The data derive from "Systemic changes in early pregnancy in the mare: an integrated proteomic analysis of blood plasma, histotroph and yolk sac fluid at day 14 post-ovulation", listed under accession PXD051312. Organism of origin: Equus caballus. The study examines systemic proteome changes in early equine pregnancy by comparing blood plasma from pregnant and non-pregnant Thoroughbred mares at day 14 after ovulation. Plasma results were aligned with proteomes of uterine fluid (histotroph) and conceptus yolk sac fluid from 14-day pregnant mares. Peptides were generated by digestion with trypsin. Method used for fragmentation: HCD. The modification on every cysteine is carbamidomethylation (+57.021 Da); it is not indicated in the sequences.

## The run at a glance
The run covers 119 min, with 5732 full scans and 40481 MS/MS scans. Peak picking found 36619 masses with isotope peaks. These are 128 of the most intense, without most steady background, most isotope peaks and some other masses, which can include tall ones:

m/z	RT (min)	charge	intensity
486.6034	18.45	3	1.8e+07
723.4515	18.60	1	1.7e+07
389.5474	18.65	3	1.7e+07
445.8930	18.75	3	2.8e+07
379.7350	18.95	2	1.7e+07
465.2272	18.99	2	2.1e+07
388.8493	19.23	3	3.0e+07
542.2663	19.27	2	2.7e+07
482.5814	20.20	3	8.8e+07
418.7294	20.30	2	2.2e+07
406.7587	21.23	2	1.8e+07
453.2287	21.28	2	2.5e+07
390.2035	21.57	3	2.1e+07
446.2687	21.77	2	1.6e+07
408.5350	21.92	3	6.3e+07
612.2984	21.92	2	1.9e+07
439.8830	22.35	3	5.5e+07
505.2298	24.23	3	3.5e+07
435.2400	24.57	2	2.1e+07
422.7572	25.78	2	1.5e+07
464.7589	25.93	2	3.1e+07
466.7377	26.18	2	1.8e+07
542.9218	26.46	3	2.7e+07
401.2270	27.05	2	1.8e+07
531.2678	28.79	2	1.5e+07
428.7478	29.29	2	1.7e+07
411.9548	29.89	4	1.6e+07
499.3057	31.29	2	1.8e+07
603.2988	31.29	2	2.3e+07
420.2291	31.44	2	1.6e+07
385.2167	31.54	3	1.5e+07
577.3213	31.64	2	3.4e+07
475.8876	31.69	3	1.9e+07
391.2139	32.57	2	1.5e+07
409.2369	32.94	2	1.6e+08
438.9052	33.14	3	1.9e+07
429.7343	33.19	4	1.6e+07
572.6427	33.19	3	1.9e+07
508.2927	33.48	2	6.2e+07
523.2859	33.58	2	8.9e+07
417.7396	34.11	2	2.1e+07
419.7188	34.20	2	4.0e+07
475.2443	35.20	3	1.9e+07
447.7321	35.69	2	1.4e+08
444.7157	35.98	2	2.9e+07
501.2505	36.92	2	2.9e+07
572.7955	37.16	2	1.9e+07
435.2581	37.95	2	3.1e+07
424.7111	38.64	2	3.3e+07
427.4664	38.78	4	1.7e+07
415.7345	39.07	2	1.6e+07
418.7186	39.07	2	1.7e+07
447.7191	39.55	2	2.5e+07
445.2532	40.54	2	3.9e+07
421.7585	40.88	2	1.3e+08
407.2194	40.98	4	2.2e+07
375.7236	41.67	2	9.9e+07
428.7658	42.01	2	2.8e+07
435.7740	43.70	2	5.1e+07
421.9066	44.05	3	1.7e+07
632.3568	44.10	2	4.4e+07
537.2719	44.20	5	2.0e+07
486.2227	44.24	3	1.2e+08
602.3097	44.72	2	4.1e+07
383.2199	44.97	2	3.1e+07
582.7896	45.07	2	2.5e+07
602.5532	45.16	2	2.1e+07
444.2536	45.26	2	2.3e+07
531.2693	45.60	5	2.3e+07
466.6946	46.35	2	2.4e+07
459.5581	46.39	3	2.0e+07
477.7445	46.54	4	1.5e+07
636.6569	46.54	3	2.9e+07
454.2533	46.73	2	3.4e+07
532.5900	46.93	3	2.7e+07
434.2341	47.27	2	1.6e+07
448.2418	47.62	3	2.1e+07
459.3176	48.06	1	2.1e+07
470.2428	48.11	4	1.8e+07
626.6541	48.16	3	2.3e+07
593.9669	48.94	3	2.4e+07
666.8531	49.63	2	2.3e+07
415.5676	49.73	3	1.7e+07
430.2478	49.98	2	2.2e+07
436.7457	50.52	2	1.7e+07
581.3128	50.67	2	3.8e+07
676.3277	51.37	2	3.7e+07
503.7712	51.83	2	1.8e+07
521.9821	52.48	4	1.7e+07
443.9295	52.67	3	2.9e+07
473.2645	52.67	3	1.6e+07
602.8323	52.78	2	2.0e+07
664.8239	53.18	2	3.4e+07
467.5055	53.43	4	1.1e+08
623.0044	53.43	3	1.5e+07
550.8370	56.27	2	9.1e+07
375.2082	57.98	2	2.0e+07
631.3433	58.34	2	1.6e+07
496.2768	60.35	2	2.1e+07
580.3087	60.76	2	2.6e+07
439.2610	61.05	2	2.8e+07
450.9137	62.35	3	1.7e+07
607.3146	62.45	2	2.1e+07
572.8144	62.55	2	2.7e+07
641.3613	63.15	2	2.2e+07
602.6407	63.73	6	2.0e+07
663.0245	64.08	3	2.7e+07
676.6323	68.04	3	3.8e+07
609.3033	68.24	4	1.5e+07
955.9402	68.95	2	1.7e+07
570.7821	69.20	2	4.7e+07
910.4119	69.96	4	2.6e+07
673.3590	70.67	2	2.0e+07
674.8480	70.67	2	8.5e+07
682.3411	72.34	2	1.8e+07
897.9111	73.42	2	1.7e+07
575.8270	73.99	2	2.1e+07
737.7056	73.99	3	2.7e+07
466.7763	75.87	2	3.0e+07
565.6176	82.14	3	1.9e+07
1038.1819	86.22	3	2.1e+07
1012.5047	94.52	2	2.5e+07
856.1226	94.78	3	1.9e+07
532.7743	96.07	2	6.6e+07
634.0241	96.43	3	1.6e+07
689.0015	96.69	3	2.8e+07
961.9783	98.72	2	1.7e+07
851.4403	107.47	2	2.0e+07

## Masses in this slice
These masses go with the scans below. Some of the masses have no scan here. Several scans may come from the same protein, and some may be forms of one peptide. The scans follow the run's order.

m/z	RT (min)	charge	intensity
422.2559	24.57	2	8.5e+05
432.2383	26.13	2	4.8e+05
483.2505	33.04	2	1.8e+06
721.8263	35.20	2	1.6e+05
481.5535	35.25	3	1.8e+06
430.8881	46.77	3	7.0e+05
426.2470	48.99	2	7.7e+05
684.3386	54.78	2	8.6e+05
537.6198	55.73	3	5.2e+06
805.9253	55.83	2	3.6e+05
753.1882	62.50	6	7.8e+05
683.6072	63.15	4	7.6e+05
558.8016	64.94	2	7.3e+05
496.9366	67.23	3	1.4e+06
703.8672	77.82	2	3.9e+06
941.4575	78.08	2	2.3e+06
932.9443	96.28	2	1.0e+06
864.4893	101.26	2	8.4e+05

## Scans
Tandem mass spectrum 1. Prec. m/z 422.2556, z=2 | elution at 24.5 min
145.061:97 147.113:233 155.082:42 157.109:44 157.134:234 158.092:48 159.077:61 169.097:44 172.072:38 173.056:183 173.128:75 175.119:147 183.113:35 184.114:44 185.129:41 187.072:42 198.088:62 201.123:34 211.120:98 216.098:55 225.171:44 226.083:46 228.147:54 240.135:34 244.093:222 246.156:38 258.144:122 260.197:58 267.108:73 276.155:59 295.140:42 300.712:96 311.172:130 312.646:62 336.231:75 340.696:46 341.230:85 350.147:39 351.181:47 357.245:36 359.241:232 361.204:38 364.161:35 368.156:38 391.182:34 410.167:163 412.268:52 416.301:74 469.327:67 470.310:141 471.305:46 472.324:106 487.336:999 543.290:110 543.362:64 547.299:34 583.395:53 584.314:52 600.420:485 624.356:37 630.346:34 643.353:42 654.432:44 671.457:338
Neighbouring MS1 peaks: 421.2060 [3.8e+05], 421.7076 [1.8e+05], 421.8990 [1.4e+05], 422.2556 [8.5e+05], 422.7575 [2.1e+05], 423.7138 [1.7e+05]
Interpreted peaks: y1 +K 147.113, y2 +L 260.197, y3 +R 416.301, y4 +A 487.336, y5 +I 600.420, y5^2 300.712, y6 +A 671.457, y6^2 336.231, b2 +GD 173.056, b3 +A 244.093, b6 +IAR 584.314, y4-H2O 469.327, y4-NH3 470.310, y5-NH3 583.395, y6-NH3 654.432, b3-H2O 226.083, a2 145.061, a3 216.098, int(AI-CO) 157.134, int(DA-CO) 159.077, int(AI) 185.129, int(DA) 187.072, int(AR) 228.147, int(IAR) 341.230, int(AIAR) 412.268
Matches: {"GDAIARLK": "high, 99%"}
Protein: Farnesyl pyrophosphate synthase (FDPS, A0A3Q2L3W8)

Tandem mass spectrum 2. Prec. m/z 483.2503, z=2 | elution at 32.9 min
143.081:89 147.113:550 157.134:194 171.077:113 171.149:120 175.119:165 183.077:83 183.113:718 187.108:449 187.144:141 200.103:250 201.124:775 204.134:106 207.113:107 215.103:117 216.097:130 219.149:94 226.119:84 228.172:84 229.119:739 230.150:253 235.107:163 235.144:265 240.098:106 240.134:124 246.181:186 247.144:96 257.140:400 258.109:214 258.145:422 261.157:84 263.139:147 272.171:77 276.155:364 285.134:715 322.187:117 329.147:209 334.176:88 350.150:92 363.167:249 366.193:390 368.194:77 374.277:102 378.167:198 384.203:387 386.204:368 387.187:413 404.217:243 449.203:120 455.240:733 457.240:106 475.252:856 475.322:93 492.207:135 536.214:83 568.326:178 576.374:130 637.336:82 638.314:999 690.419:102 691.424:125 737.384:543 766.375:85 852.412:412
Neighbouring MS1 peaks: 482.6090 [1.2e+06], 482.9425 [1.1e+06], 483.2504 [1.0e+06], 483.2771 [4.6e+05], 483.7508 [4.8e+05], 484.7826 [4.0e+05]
Interpreted peaks: y1 +K 147.113, y2 +E 276.155, y3 +Q 404.217, y4 +A 475.252, y5 +Y 638.314, y6 +V 737.384, y7 +D 852.412, b2 +LD 229.119, y2-H2O 258.145, y3-H2O 386.204, y3-NH3 387.187, y4-H2O 457.240, a2 201.124, int(DV-CO) 187.108, int(AQ) 200.103, int(YA-CO) 207.113, int(DV) 215.103, int(YA) 235.107, int(VY-CO) 235.144, int(QE-H2O) 240.098, int(QE) 258.109, int(VY) 263.139, int(AQE) 329.147, int(VYA) 334.176, int(YAQ) 363.167, int(DVY) 378.167, int(DVYA) 449.203, int(YAQE) 492.207
Matches: {"LDVYAQEK": "high, 99%"}
Protein: Farnesyl pyrophosphate synthase (FDPS, A0A3Q2L3W8)
Probable second peptide in the scan: HFVALSTNTTKVK/3 at m/z 482.61, with y2 246.181, b2 285.134, y3 374.277, b3 384.203, b4 455.240, y4 475.322, b5 568.326, y5 576.374, y6 690.419

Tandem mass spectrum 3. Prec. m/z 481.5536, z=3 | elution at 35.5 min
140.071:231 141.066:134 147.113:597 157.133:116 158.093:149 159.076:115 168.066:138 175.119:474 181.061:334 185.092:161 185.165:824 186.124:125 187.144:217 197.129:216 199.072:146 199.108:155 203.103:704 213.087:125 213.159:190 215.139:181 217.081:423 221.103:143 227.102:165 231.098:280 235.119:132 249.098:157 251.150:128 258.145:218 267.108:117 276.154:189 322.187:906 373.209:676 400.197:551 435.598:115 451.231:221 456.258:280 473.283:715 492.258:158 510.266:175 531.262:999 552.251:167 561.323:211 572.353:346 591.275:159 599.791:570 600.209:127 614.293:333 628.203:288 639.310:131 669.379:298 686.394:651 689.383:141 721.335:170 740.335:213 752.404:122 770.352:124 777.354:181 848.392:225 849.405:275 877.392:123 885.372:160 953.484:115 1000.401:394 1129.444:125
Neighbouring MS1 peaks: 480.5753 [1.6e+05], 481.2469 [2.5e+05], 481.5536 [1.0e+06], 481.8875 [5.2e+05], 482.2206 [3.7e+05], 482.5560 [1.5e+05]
Interpreted peaks: y1 +K 147.113, y2 +E 276.154, y3 +P 373.209, y4 +H 510.266, y5 +E 639.310, y6 +M 770.352, y7 +D 885.372, y8 +D 1000.401, y9 +E 1129.444, b2 +VL 213.159, y2-H2O 258.145, y4-H2O 492.258, a2 185.165
Matches: {"VLTEDDMEHPEK": "high, 99%"}
Protein: Farnesyl pyrophosphate synthase (FDPS, A0A3Q2L3W8)
Probable second peptide in the scan: DEHGRAYYEFR/3 at m/z 481.55, with y1 175.119, y2 322.187, y3 451.231, y4 614.293, y5 777.354, y6 848.392

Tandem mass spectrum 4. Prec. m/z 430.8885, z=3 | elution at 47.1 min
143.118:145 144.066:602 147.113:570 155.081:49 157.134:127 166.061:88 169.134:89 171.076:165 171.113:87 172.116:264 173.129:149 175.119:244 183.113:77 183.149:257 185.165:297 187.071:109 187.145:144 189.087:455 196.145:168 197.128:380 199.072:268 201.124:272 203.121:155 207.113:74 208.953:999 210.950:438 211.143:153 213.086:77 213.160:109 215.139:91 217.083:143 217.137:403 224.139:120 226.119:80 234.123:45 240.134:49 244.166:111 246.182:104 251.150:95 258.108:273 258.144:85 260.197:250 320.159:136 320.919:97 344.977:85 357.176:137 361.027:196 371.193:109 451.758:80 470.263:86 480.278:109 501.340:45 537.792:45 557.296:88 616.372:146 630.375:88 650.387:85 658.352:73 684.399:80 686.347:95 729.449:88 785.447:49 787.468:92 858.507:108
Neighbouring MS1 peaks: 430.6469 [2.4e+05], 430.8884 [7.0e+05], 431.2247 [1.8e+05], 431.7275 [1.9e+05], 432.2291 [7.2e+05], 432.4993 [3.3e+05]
Interpreted peaks: y1 +K 147.113, y6 787.468, y7 +A 858.507, y8^2 +T 480.278, y9^2 +D 537.792, b2 +DT 217.083, y2-H2O 258.144, b2-H2O 199.072, a2 189.087
Matches: {"DTDTALRELEK": "high, 99%"}
Protein: Bifunctional epoxide hydrolase 2 (EPHX2, F7C407)

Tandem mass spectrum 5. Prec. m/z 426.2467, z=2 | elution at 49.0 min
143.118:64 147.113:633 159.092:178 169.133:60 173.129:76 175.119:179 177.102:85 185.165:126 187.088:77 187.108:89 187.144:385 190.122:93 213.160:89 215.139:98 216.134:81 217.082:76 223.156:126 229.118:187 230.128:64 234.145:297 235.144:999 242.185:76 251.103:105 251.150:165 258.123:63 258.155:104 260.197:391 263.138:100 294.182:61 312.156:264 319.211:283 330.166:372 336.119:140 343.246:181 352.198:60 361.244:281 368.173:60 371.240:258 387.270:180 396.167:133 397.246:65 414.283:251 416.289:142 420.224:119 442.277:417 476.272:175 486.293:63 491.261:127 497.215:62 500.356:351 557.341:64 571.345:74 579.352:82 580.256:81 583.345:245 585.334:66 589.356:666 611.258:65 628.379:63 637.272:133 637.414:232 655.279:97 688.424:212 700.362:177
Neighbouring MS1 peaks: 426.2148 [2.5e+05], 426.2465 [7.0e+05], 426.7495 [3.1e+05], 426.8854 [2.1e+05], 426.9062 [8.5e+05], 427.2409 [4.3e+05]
Interpreted peaks: y1 +K 147.113, y2 +L 260.197, y3 +T 361.244, y4 +D 476.272, y5 +L 589.356, y6 +V 688.424, b2 +YV 263.138, y2-H2O 242.185, y4-NH3^2 230.128, y5-H2O 571.345, a2 235.144, int(LDT-H2O) 312.156, int(LDT) 330.166
Matches: {"YVLDTLK": "high, 99%"}
Protein: Bifunctional epoxide hydrolase 2 (EPHX2, F7C407)

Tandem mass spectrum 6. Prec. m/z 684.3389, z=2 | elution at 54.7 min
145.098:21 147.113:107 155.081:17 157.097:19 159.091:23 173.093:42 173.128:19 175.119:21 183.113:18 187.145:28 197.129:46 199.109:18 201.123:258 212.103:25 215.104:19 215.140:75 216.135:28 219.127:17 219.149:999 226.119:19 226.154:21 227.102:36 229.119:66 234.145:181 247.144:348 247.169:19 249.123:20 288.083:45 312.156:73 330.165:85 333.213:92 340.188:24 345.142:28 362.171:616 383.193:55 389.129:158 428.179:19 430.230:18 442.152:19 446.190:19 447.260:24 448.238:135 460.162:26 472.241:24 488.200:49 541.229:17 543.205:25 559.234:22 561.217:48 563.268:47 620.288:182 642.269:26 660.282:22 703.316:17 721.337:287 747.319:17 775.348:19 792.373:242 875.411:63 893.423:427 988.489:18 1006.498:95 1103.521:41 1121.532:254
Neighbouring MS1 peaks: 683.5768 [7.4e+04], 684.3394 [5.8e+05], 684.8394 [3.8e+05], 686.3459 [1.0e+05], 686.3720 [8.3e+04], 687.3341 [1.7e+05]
Interpreted peaks: y1 +K 147.113, y2 +S 234.145, y3 +V 333.213, y4 +D 448.238, y5 +D 563.268, y6 +G 620.288, y7 +T 721.337, y8 +A 792.373, y9 +T 893.423, y10 +I 1006.498, y11 +D 1121.532, b2 +FV 247.144, b3 +D 362.171, y2-H2O 216.135, y4-H2O 430.230, y8-NH3 775.348, y9-H2O 875.411, y10-H2O 988.489, y11-H2O 1103.521, a2 219.149, int(TA-CO) 145.098, int(TA-H2O) 155.081, int(TA) 173.093, int(IT-CO) 187.145, int(IT-H2O) 197.129, int(DI-CO) 201.123, int(VD) 215.104, int(IT) 215.140, int(DI) 229.119, int(GDD) 288.083, int(DIT-H2O) 312.156, int(DIT) 330.165, int(ATGD) 345.142, int(TGDD) 389.129
Matches: {"FVDITATGDDVSK": "high, 99%"}
Protein: Glutaredoxin-1 (GLRX, A0A5F5PPQ9)

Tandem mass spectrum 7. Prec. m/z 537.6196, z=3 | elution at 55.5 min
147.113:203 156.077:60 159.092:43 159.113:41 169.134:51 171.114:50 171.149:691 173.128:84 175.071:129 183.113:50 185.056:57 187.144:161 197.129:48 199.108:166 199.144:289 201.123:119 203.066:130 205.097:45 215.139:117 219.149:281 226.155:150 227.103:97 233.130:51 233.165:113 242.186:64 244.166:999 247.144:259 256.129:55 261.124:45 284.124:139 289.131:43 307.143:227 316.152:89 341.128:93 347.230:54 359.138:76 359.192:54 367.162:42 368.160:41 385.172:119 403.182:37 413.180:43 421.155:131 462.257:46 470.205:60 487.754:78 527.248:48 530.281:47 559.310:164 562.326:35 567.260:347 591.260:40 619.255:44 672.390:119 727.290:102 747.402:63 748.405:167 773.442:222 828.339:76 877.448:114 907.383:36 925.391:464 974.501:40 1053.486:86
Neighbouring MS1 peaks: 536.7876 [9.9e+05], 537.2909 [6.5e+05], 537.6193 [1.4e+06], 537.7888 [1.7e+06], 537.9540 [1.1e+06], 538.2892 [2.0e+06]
Interpreted peaks: y1 +K 147.113, y2 +C 307.143, y3 +Y 470.205, y4 +P 567.260, y5 +C 727.290, y6 +T 828.339, y7 +P 925.391, y8 +K 1053.486, y8^2 527.248, b2 +VV 199.144, y2-H2O 289.131, y7-H2O 907.383, b10-H2O^2 562.326, a2 171.149, int(PTC-H2O) 341.128, int(PTC) 359.138, int(CPY) 421.155, int(PTCPY) 619.255
Matches: {"VVVFIKPTCPYCK": "high, 99%"}
Protein: Glutaredoxin-1 (GLRX, A0A5F5PPQ9)
Probable second peptide in the scan: DSVTISLDPK/2 at m/z 537.79, with b2 203.066, y2 244.166, y3 359.192, b4 403.182, y5 559.310, y6 672.390, y7 773.442

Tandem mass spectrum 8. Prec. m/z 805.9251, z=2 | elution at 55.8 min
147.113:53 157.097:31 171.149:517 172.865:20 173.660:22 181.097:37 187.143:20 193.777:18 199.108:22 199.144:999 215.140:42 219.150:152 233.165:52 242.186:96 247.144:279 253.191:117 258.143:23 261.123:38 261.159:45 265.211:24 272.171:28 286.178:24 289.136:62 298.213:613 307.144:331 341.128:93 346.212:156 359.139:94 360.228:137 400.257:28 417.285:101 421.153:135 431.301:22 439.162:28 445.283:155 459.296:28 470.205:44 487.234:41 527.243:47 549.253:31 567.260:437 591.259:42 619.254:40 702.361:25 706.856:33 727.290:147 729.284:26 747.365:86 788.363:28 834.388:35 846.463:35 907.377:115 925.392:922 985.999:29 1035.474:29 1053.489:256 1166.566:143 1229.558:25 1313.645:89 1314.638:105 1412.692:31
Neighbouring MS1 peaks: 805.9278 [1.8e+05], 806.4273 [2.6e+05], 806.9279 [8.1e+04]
The same neutral mass as scan 7, in a different charge state and at about the same time. Shared peaks include scan 7's y1, y2, y3, y4, y5, y7, y8 and y8^2.
Interpreted peaks: y1 +K 147.113, y2 +C 307.144, y3 +Y 470.205, y4 +P 567.260, y5 +C 727.290, y7 +PT 925.392, y8 +K 1053.489, y8^2 527.243, y9 +I 1166.566, y10 +F 1313.645, y11^2 +V 706.856, b2 +VV 199.144, b3 +V 298.213, b4 +F 445.283, y4-H2O 549.253, y7-H2O 907.377, y8-H2O 1035.474, a2 171.149, a4 417.285, int(PT-H2O) 181.097, int(PT) 199.108, int(VF-CO) 219.150, int(FI-CO) 233.165, int(IK) 242.186, int(VF) 247.144, int(PY) 261.123, int(FI) 261.159, int(PTC-H2O) 341.128, int(VVF) 346.212, int(PTC) 359.139, int(VFI) 360.228, int(CPY) 421.153, int(VVFI) 459.296, int(KPTC) 487.234, int(PTCPY) 619.254, y10 13C 1314.638
Matches: {"VVVFIKPTCPYCK": "high, 99%"}
Protein: Glutaredoxin-1 (GLRX, A0A5F5PPQ9)

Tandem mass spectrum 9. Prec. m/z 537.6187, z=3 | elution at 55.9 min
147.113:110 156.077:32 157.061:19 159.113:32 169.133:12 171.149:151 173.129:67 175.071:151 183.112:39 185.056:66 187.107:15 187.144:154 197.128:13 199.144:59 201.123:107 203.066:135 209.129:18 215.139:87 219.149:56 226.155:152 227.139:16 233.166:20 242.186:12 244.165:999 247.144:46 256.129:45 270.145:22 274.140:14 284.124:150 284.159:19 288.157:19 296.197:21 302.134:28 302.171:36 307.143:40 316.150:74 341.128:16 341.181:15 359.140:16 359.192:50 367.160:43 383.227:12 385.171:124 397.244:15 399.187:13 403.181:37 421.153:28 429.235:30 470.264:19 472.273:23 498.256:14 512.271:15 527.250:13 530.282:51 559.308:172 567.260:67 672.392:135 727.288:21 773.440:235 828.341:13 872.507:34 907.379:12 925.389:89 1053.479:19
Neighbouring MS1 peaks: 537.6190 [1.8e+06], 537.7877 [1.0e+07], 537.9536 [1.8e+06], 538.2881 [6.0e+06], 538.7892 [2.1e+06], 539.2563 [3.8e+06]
Same neutral mass as scan 8, in a different charge state and at about the same time. The peaks in common include scan 8's b2, y1, y2, y4, y5, y7, y8 and y8^2.
Interpreted peaks: y1 +K 147.113, y2 +C 307.143, y4 +PY 567.260, y5 +C 727.288, y6 +T 828.341, y7 +P 925.389, y8 +K 1053.479, y8^2 527.250, b2 +VV 199.144, y7-H2O 907.379, a2 171.149
Matches: {"VVVFIKPTCPYCK": "fairly high, 90%"}
Protein: Glutaredoxin-1 (GLRX, A0A5F5PPQ9)
Probable second peptide in the scan: DSVTISLDPK/2 at m/z 537.79, with b2 203.066, y2 244.165, b3 302.134, y3 359.192, b4 403.181, y4 472.273, y5 559.308, y6 672.392, y7 773.440, y8 872.507

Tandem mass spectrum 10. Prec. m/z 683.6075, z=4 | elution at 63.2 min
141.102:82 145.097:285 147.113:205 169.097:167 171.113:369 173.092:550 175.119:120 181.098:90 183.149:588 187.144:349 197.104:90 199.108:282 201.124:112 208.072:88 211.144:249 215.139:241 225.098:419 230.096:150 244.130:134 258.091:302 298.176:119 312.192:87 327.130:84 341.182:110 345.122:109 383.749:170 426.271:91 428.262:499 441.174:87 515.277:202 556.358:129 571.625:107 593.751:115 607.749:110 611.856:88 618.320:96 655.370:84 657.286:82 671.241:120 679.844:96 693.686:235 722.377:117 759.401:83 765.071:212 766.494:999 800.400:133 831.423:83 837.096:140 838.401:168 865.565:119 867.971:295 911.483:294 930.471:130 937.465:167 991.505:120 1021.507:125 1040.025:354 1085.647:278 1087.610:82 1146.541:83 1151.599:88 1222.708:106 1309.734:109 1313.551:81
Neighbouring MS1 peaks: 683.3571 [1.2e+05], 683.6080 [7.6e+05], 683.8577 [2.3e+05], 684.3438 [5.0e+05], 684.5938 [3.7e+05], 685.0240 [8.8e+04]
Interpreted peaks: y1 +R 175.119, y4 +PGV 428.262, y5 +K 556.358, y7 +PI 766.494, y7^2 383.749, y8 +V 865.565, y10 +GY 1085.647, y11 +H 1222.708, y11^2 611.856, y12 +S 1309.734, y12^2 655.370, y16^2 867.971, y17^2 +S 911.483, y18^2 +C 991.505, y19^2 +P 1040.025, y19^3 693.686, b2 +TA 173.092, b3 +A 244.130, b4 +P 341.182, a2 145.097, int(AP-CO) 141.102, int(AP) 169.097, int(PT-CO) 171.113, int(PT-H2O) 181.098, int(PL-CO) 183.149, int(SH-CO) 197.104, int(PT) 199.108, int(PL) 211.144, int(SH) 225.098, int(PC-CO) 230.096, int(PC) 258.091, int(LPT) 312.192, int(PND) 327.130, int(PCS) 345.122
Matches: {"TAAPLPTPCSPNDVSHGYVPIKPGVR picked at isotope +1": "high, 99%"}
Protein: Bifunctional epoxide hydrolase 2 (EPHX2, F7C407)

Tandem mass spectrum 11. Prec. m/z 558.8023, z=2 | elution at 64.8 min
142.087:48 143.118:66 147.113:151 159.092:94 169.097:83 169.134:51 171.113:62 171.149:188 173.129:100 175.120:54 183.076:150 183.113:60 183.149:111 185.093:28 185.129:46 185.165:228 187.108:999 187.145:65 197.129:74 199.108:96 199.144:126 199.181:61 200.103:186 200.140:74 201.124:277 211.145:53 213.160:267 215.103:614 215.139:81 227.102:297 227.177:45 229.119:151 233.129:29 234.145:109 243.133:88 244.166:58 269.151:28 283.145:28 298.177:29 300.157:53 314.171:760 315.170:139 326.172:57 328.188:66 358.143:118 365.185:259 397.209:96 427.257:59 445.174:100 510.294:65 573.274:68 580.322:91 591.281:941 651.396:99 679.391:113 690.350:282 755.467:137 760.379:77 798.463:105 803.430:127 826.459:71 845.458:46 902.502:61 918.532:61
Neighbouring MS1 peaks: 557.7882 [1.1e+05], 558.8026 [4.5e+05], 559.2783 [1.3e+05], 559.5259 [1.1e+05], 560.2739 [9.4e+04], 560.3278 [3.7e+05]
Interpreted peaks: y1 +K 147.113, y2 +S 234.145, y3 +M 365.185, y5 +PE 591.281, y6 +V 690.350, y7 +L 803.430, y8 +V 902.502, b2 +DV 215.103, b3 +V 314.171, b4 +L 427.257, y5-H2O 573.274, a2 187.108, int(VP-CO) 169.134, int(VV-CO) 171.149, int(VL-CO) 185.165, int(VP) 197.129, int(PE-CO) 199.108, int(VV) 199.144, int(VL) 213.160, int(PE) 227.102, int(VPE) 326.172, int(PEM) 358.143, int(PEMS) 445.174
Matches: {"DVVLVPEMSK": "high, 99%"}
Protein: Bifunctional epoxide hydrolase 2 (EPHX2, F7C407)

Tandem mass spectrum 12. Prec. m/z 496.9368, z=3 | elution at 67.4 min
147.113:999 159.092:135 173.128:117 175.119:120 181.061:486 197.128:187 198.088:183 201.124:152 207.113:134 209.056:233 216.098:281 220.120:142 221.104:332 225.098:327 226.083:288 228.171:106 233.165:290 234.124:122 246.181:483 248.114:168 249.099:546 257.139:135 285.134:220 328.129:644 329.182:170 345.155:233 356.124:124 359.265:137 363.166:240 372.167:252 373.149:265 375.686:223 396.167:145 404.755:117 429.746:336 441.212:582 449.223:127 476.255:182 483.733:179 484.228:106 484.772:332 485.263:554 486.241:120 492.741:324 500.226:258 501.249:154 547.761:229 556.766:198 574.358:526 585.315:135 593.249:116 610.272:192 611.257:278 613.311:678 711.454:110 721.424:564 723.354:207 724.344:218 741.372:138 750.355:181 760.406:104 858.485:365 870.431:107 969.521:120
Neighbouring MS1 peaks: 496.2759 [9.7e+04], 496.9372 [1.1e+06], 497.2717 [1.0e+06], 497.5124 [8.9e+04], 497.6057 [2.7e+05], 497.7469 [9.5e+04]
Interpreted peaks: y1 +K 147.113, y2 +V 246.181, y3 +I 359.265, y5 +SQ 574.358, y6 +F 721.424, y7 +H 858.485, y7^2 429.746, y2-H2O 228.171, y8-NH3 969.521, y8-H2O^2 484.772, y8-NH3^2 485.263, b2-H2O 225.098, b2-NH3 226.083, b3-H2O 372.167, b3-NH3 373.149, b5-H2O 613.311, b6-H2O^2 375.686, b7-H2O^2 449.223, b8-H2O^2 492.741, b9-H2O^2 556.766, int(SQ-H2O) 198.088, int(SQ) 216.098, int(HF-CO) 257.139, int(HF) 285.134, int(SQI) 329.182, int(FSQ-H2O) 345.155, int(FSQ) 363.166, int(QHFS) 500.226
Matches: {"QNFIQHFSQIVK": "fairly high, 95%"}
Protein: Farnesyl pyrophosphate synthase (FDPS, A0A3Q2L3W8)

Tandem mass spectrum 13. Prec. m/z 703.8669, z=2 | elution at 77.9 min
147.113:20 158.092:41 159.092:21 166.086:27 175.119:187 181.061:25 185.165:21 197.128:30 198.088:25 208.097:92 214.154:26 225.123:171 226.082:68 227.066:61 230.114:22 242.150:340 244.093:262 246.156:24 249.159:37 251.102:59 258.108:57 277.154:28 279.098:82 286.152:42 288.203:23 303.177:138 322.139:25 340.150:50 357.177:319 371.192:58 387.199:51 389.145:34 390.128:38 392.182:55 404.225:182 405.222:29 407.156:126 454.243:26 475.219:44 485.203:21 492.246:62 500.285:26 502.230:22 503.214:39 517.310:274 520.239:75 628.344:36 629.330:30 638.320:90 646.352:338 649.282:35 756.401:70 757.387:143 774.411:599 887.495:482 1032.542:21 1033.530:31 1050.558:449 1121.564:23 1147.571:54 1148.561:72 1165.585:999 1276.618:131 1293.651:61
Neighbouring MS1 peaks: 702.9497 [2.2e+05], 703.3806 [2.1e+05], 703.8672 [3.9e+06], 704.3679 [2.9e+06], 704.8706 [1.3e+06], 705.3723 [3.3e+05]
Interpreted peaks: y1 +R 175.119, y2 +A 246.156, y3 +G 303.177, y4 +T 404.225, y5 +L 517.310, y6 +E 646.352, y7 +Q 774.411, y8 +L 887.495, y9 +Y 1050.558, y10 +D 1165.585, y11 +Q 1293.651, b2 +IQ 242.150, b3 +D 357.177, b4 +Y 520.239, y1-NH3 158.092, y3-NH3 286.152, y4-NH3 387.199, y5-NH3 500.285, y6-H2O 628.344, y6-NH3 629.330, y7-H2O 756.401, y7-NH3 757.387, y9-H2O 1032.542, y9-NH3 1033.530, y10-H2O 1147.571, y10-NH3 1148.561, y11-NH3 1276.618, y11-H2O^2 638.320, b2-NH3 225.123, b3-NH3 340.150, b4-H2O 502.230, b4-NH3 503.214, a2 214.154, a4 492.246, int(TGA) 230.114, int(QD) 244.093, int(YL-CO) 249.159, int(DY-CO) 251.102, int(QE) 258.108, int(YL) 277.154, int(DY) 279.098, int(LQE) 371.192, int(DYL) 392.182, int(QDY) 407.156
Matches: {"IQDYLQELTGAR": "high, 99%"}
Protein: Glutaredoxin-1 (GLRX, A0A5F5PPQ9)

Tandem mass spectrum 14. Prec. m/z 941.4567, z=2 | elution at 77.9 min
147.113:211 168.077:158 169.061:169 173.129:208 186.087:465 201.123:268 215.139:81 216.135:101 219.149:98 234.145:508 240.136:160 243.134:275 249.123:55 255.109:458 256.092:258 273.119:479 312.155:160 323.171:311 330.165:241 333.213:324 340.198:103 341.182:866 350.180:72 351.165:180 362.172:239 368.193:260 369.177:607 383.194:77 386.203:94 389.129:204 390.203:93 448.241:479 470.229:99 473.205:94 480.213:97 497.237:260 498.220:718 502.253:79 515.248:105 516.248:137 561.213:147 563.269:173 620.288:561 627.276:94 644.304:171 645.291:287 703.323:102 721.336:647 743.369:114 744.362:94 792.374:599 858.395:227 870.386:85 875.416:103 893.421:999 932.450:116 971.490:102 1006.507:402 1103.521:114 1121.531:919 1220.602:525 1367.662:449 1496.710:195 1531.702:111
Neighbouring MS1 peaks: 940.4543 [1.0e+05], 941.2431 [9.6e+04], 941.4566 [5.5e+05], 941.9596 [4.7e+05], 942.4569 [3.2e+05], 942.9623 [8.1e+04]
Against scan 6, this peptide measures about 514.24 Da heavier. Recurring here: that scan's y4, y5, y6, y7, y8, y9, y10 and y11.
Interpreted peaks: y1 +K 147.113, y2 +S 234.145, y3 +V 333.213, y4 +D 448.241, y5 +D 563.269, y6 +G 620.288, y7 +T 721.336, y8 +A 792.374, y9 +T 893.421, y10 +I 1006.507, y11 +D 1121.531, y12 +V 1220.602, y13 +F 1367.662, y14 +E 1496.710, b2 +QG 186.087, b3 +S 273.119, b4 +L 386.203, b5 +E 515.248, y2-H2O 216.135, y7-H2O 703.323, y9-H2O 875.416, y11-H2O 1103.521, b2-H2O 168.077, b2-NH3 169.061, b3-H2O 255.109, b3-NH3 256.092, b4-H2O 368.193, b4-NH3 369.177, b5-H2O 497.237, b5-NH3 498.220, b6-H2O 644.304, b6-NH3 645.291, b7-H2O 743.369, b7-NH3 744.362, b8-H2O 858.395, b9-H2O 971.490, b15-H2O 1531.702, p-H2O^2 932.450, int(SL-CO) 173.129, int(SL) 201.123, int(IT) 215.139, int(LE) 243.134, int(SLE-H2O) 312.155, int(SLE) 330.165, int(FVD) 362.172, int(TGDD) 389.129, int(LEF) 390.203
Matches: {"QGSLEFVDITATGDDVSK": "high, 99%"}
Protein: Glutaredoxin-1 (GLRX, A0A5F5PPQ9)

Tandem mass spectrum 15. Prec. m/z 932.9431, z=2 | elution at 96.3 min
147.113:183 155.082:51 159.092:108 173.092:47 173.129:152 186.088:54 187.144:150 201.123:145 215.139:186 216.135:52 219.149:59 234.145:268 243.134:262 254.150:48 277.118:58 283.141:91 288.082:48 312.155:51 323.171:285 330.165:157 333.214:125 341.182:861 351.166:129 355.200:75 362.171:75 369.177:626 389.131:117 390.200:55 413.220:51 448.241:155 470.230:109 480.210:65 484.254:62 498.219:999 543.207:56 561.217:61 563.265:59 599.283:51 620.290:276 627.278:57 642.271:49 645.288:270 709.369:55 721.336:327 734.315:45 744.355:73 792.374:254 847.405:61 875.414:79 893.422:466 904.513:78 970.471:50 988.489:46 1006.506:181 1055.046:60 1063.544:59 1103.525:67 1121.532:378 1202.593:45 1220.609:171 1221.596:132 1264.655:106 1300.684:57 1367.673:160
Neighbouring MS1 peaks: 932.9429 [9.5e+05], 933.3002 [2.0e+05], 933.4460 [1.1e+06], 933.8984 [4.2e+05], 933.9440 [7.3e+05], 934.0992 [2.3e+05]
Against scan 14, the neutral mass is about 17.03 Da lighter. Shared peaks include that scan's y6, y7, y8, y9, y10, y11, y12 and y13. Moved by the same mass: scan 14's b4 to 369.177, b5 to 498.219.
Interpreted peaks: y1 +K 147.113, y2 +S 234.145, y3 +V 333.214, y4 +D 448.241, y5 +D 563.265, y6 +G 620.290, y7 +T 721.336, y8 +A 792.374, y9 +T 893.422, y10 +I 1006.506, y11 +D 1121.532, y12 +V 1220.609, y13 +F 1367.673, b4 369.177, b5 +E 498.219, b6 +F 645.288, b7 +V 744.355, y2-H2O 216.135, y9-H2O 875.414, y10-H2O 988.489, y11-H2O 1103.525, y12-H2O 1202.593, b4-H2O 351.166, b5-H2O 480.210, b6-H2O 627.278, a4 341.182, int(TA-H2O) 155.082, int(TA) 173.092, int(SL-CO) 173.129, int(IT-CO) 187.144, int(SL) 201.123, int(IT) 215.139, int(LE) 243.134, int(EF) 277.118, int(GDD) 288.082, int(SLE-H2O) 312.155, int(SLE) 330.165, int(FVD) 362.171, int(TGDD) 389.131, int(LEF) 390.200
Matches: {"[Gln->pyro-Glu]-QGSLEFVDITATGDDVSK": "high, 99%"}
Protein: Glutaredoxin-1 (GLRX, A0A5F5PPQ9)

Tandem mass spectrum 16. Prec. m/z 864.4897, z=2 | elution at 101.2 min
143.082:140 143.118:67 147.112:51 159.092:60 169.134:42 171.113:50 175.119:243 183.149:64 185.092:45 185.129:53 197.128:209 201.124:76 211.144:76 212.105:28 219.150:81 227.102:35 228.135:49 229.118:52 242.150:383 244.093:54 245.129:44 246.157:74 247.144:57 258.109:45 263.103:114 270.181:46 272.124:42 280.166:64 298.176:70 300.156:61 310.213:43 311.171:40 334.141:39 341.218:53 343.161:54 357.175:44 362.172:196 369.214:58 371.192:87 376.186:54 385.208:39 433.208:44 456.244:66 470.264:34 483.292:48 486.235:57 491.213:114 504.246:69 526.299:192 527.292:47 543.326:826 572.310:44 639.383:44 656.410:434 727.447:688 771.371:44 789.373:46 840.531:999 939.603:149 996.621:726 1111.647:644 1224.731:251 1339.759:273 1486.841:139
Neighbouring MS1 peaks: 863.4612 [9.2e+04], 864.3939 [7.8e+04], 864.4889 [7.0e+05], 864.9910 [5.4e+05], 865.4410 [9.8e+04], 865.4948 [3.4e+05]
Interpreted peaks: y1 +R 175.119, y2 +A 246.157, y5 +PSI 543.326, y6 +L 656.410, y7 +A 727.447, y8 +L 840.531, y9 +V 939.603, y10 +G 996.621, y11 +D 1111.647, y12 +L 1224.731, y13 +D 1339.759, y14 +F 1486.841, b2 +AA 143.082, b3 +V 242.150, b5 +FD 504.246, b8 +LDG 789.373, y5-NH3 526.299, y6-NH3 639.383, b5-H2O 486.235, b8-H2O 771.371, int(AV-CO) 143.118, int(AV) 171.113, int(LP-CO) 183.149, int(PS) 185.092, int(LA) 185.129, int(SI) 201.124, int(LP) 211.144, int(VF-CO) 219.150, int(DL) 229.118, int(VF) 247.144, int(FD) 263.103, int(GVL) 270.181, int(DGV) 272.124, int(LPS-H2O) 280.166, int(LPS) 298.176, int(GVLA) 341.218, int(VFD) 362.172, int(ALPS) 369.214, int(FDL) 376.186, int(LDGV) 385.208, int(AVFD) 433.208, int(FDLD) 491.213
Matches: {"AAVFDLDGVLALPSIAR": "high, 99%"}
Protein: Bifunctional epoxide hydrolase 2 (EPHX2, F7C407)

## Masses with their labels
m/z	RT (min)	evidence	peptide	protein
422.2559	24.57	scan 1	GDAIARLK	FDPS
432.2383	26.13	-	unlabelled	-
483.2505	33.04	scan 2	LDVYAQEK	FDPS
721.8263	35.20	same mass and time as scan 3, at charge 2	VLTEDDMEHPEK	FDPS
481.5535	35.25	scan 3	VLTEDDMEHPEK	FDPS
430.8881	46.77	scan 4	DTDTALRELEK	EPHX2
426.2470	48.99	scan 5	YVLDTLK	EPHX2
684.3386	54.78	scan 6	FVDITATGDDVSK	GLRX
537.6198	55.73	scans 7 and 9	VVVFIKPTCPYCK	GLRX
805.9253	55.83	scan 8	VVVFIKPTCPYCK	GLRX
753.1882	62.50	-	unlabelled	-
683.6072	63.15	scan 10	TAAPLPTPCSPNDVSHGYVPIKPGVR picked at isotope +1	EPHX2
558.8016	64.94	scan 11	DVVLVPEMSK	EPHX2
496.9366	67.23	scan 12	QNFIQHFSQIVK	FDPS
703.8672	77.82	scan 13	IQDYLQELTGAR	GLRX
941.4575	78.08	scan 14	QGSLEFVDITATGDDVSK	GLRX
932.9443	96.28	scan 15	[Gln->pyro-Glu]-QGSLEFVDITATGDDVSK	GLRX
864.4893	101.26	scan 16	AAVFDLDGVLALPSIAR	EPHX2

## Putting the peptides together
- Scans 1, 2, 3 and 12: 4 peptides of Farnesyl pyrophosphate synthase (FDPS, A0A3Q2L3W8). These scans cover residues 74-113 of its 420 residues.
- Scans 4, 5, 10, 11 and 16: 5 peptides of Bifunctional epoxide hydrolase 2 (EPHX2, F7C407). These scans cover residues 5-21, 168-174, 205-215, 224-249 and 496-505 of its 555 residues.
- Scans 6, 7, 8, 9, 13, 14 and 15: 4 peptides of Glutaredoxin-1 (GLRX, A0A5F5PPQ9). These scans cover residues 15-27 and 40-69 of its 98 residues.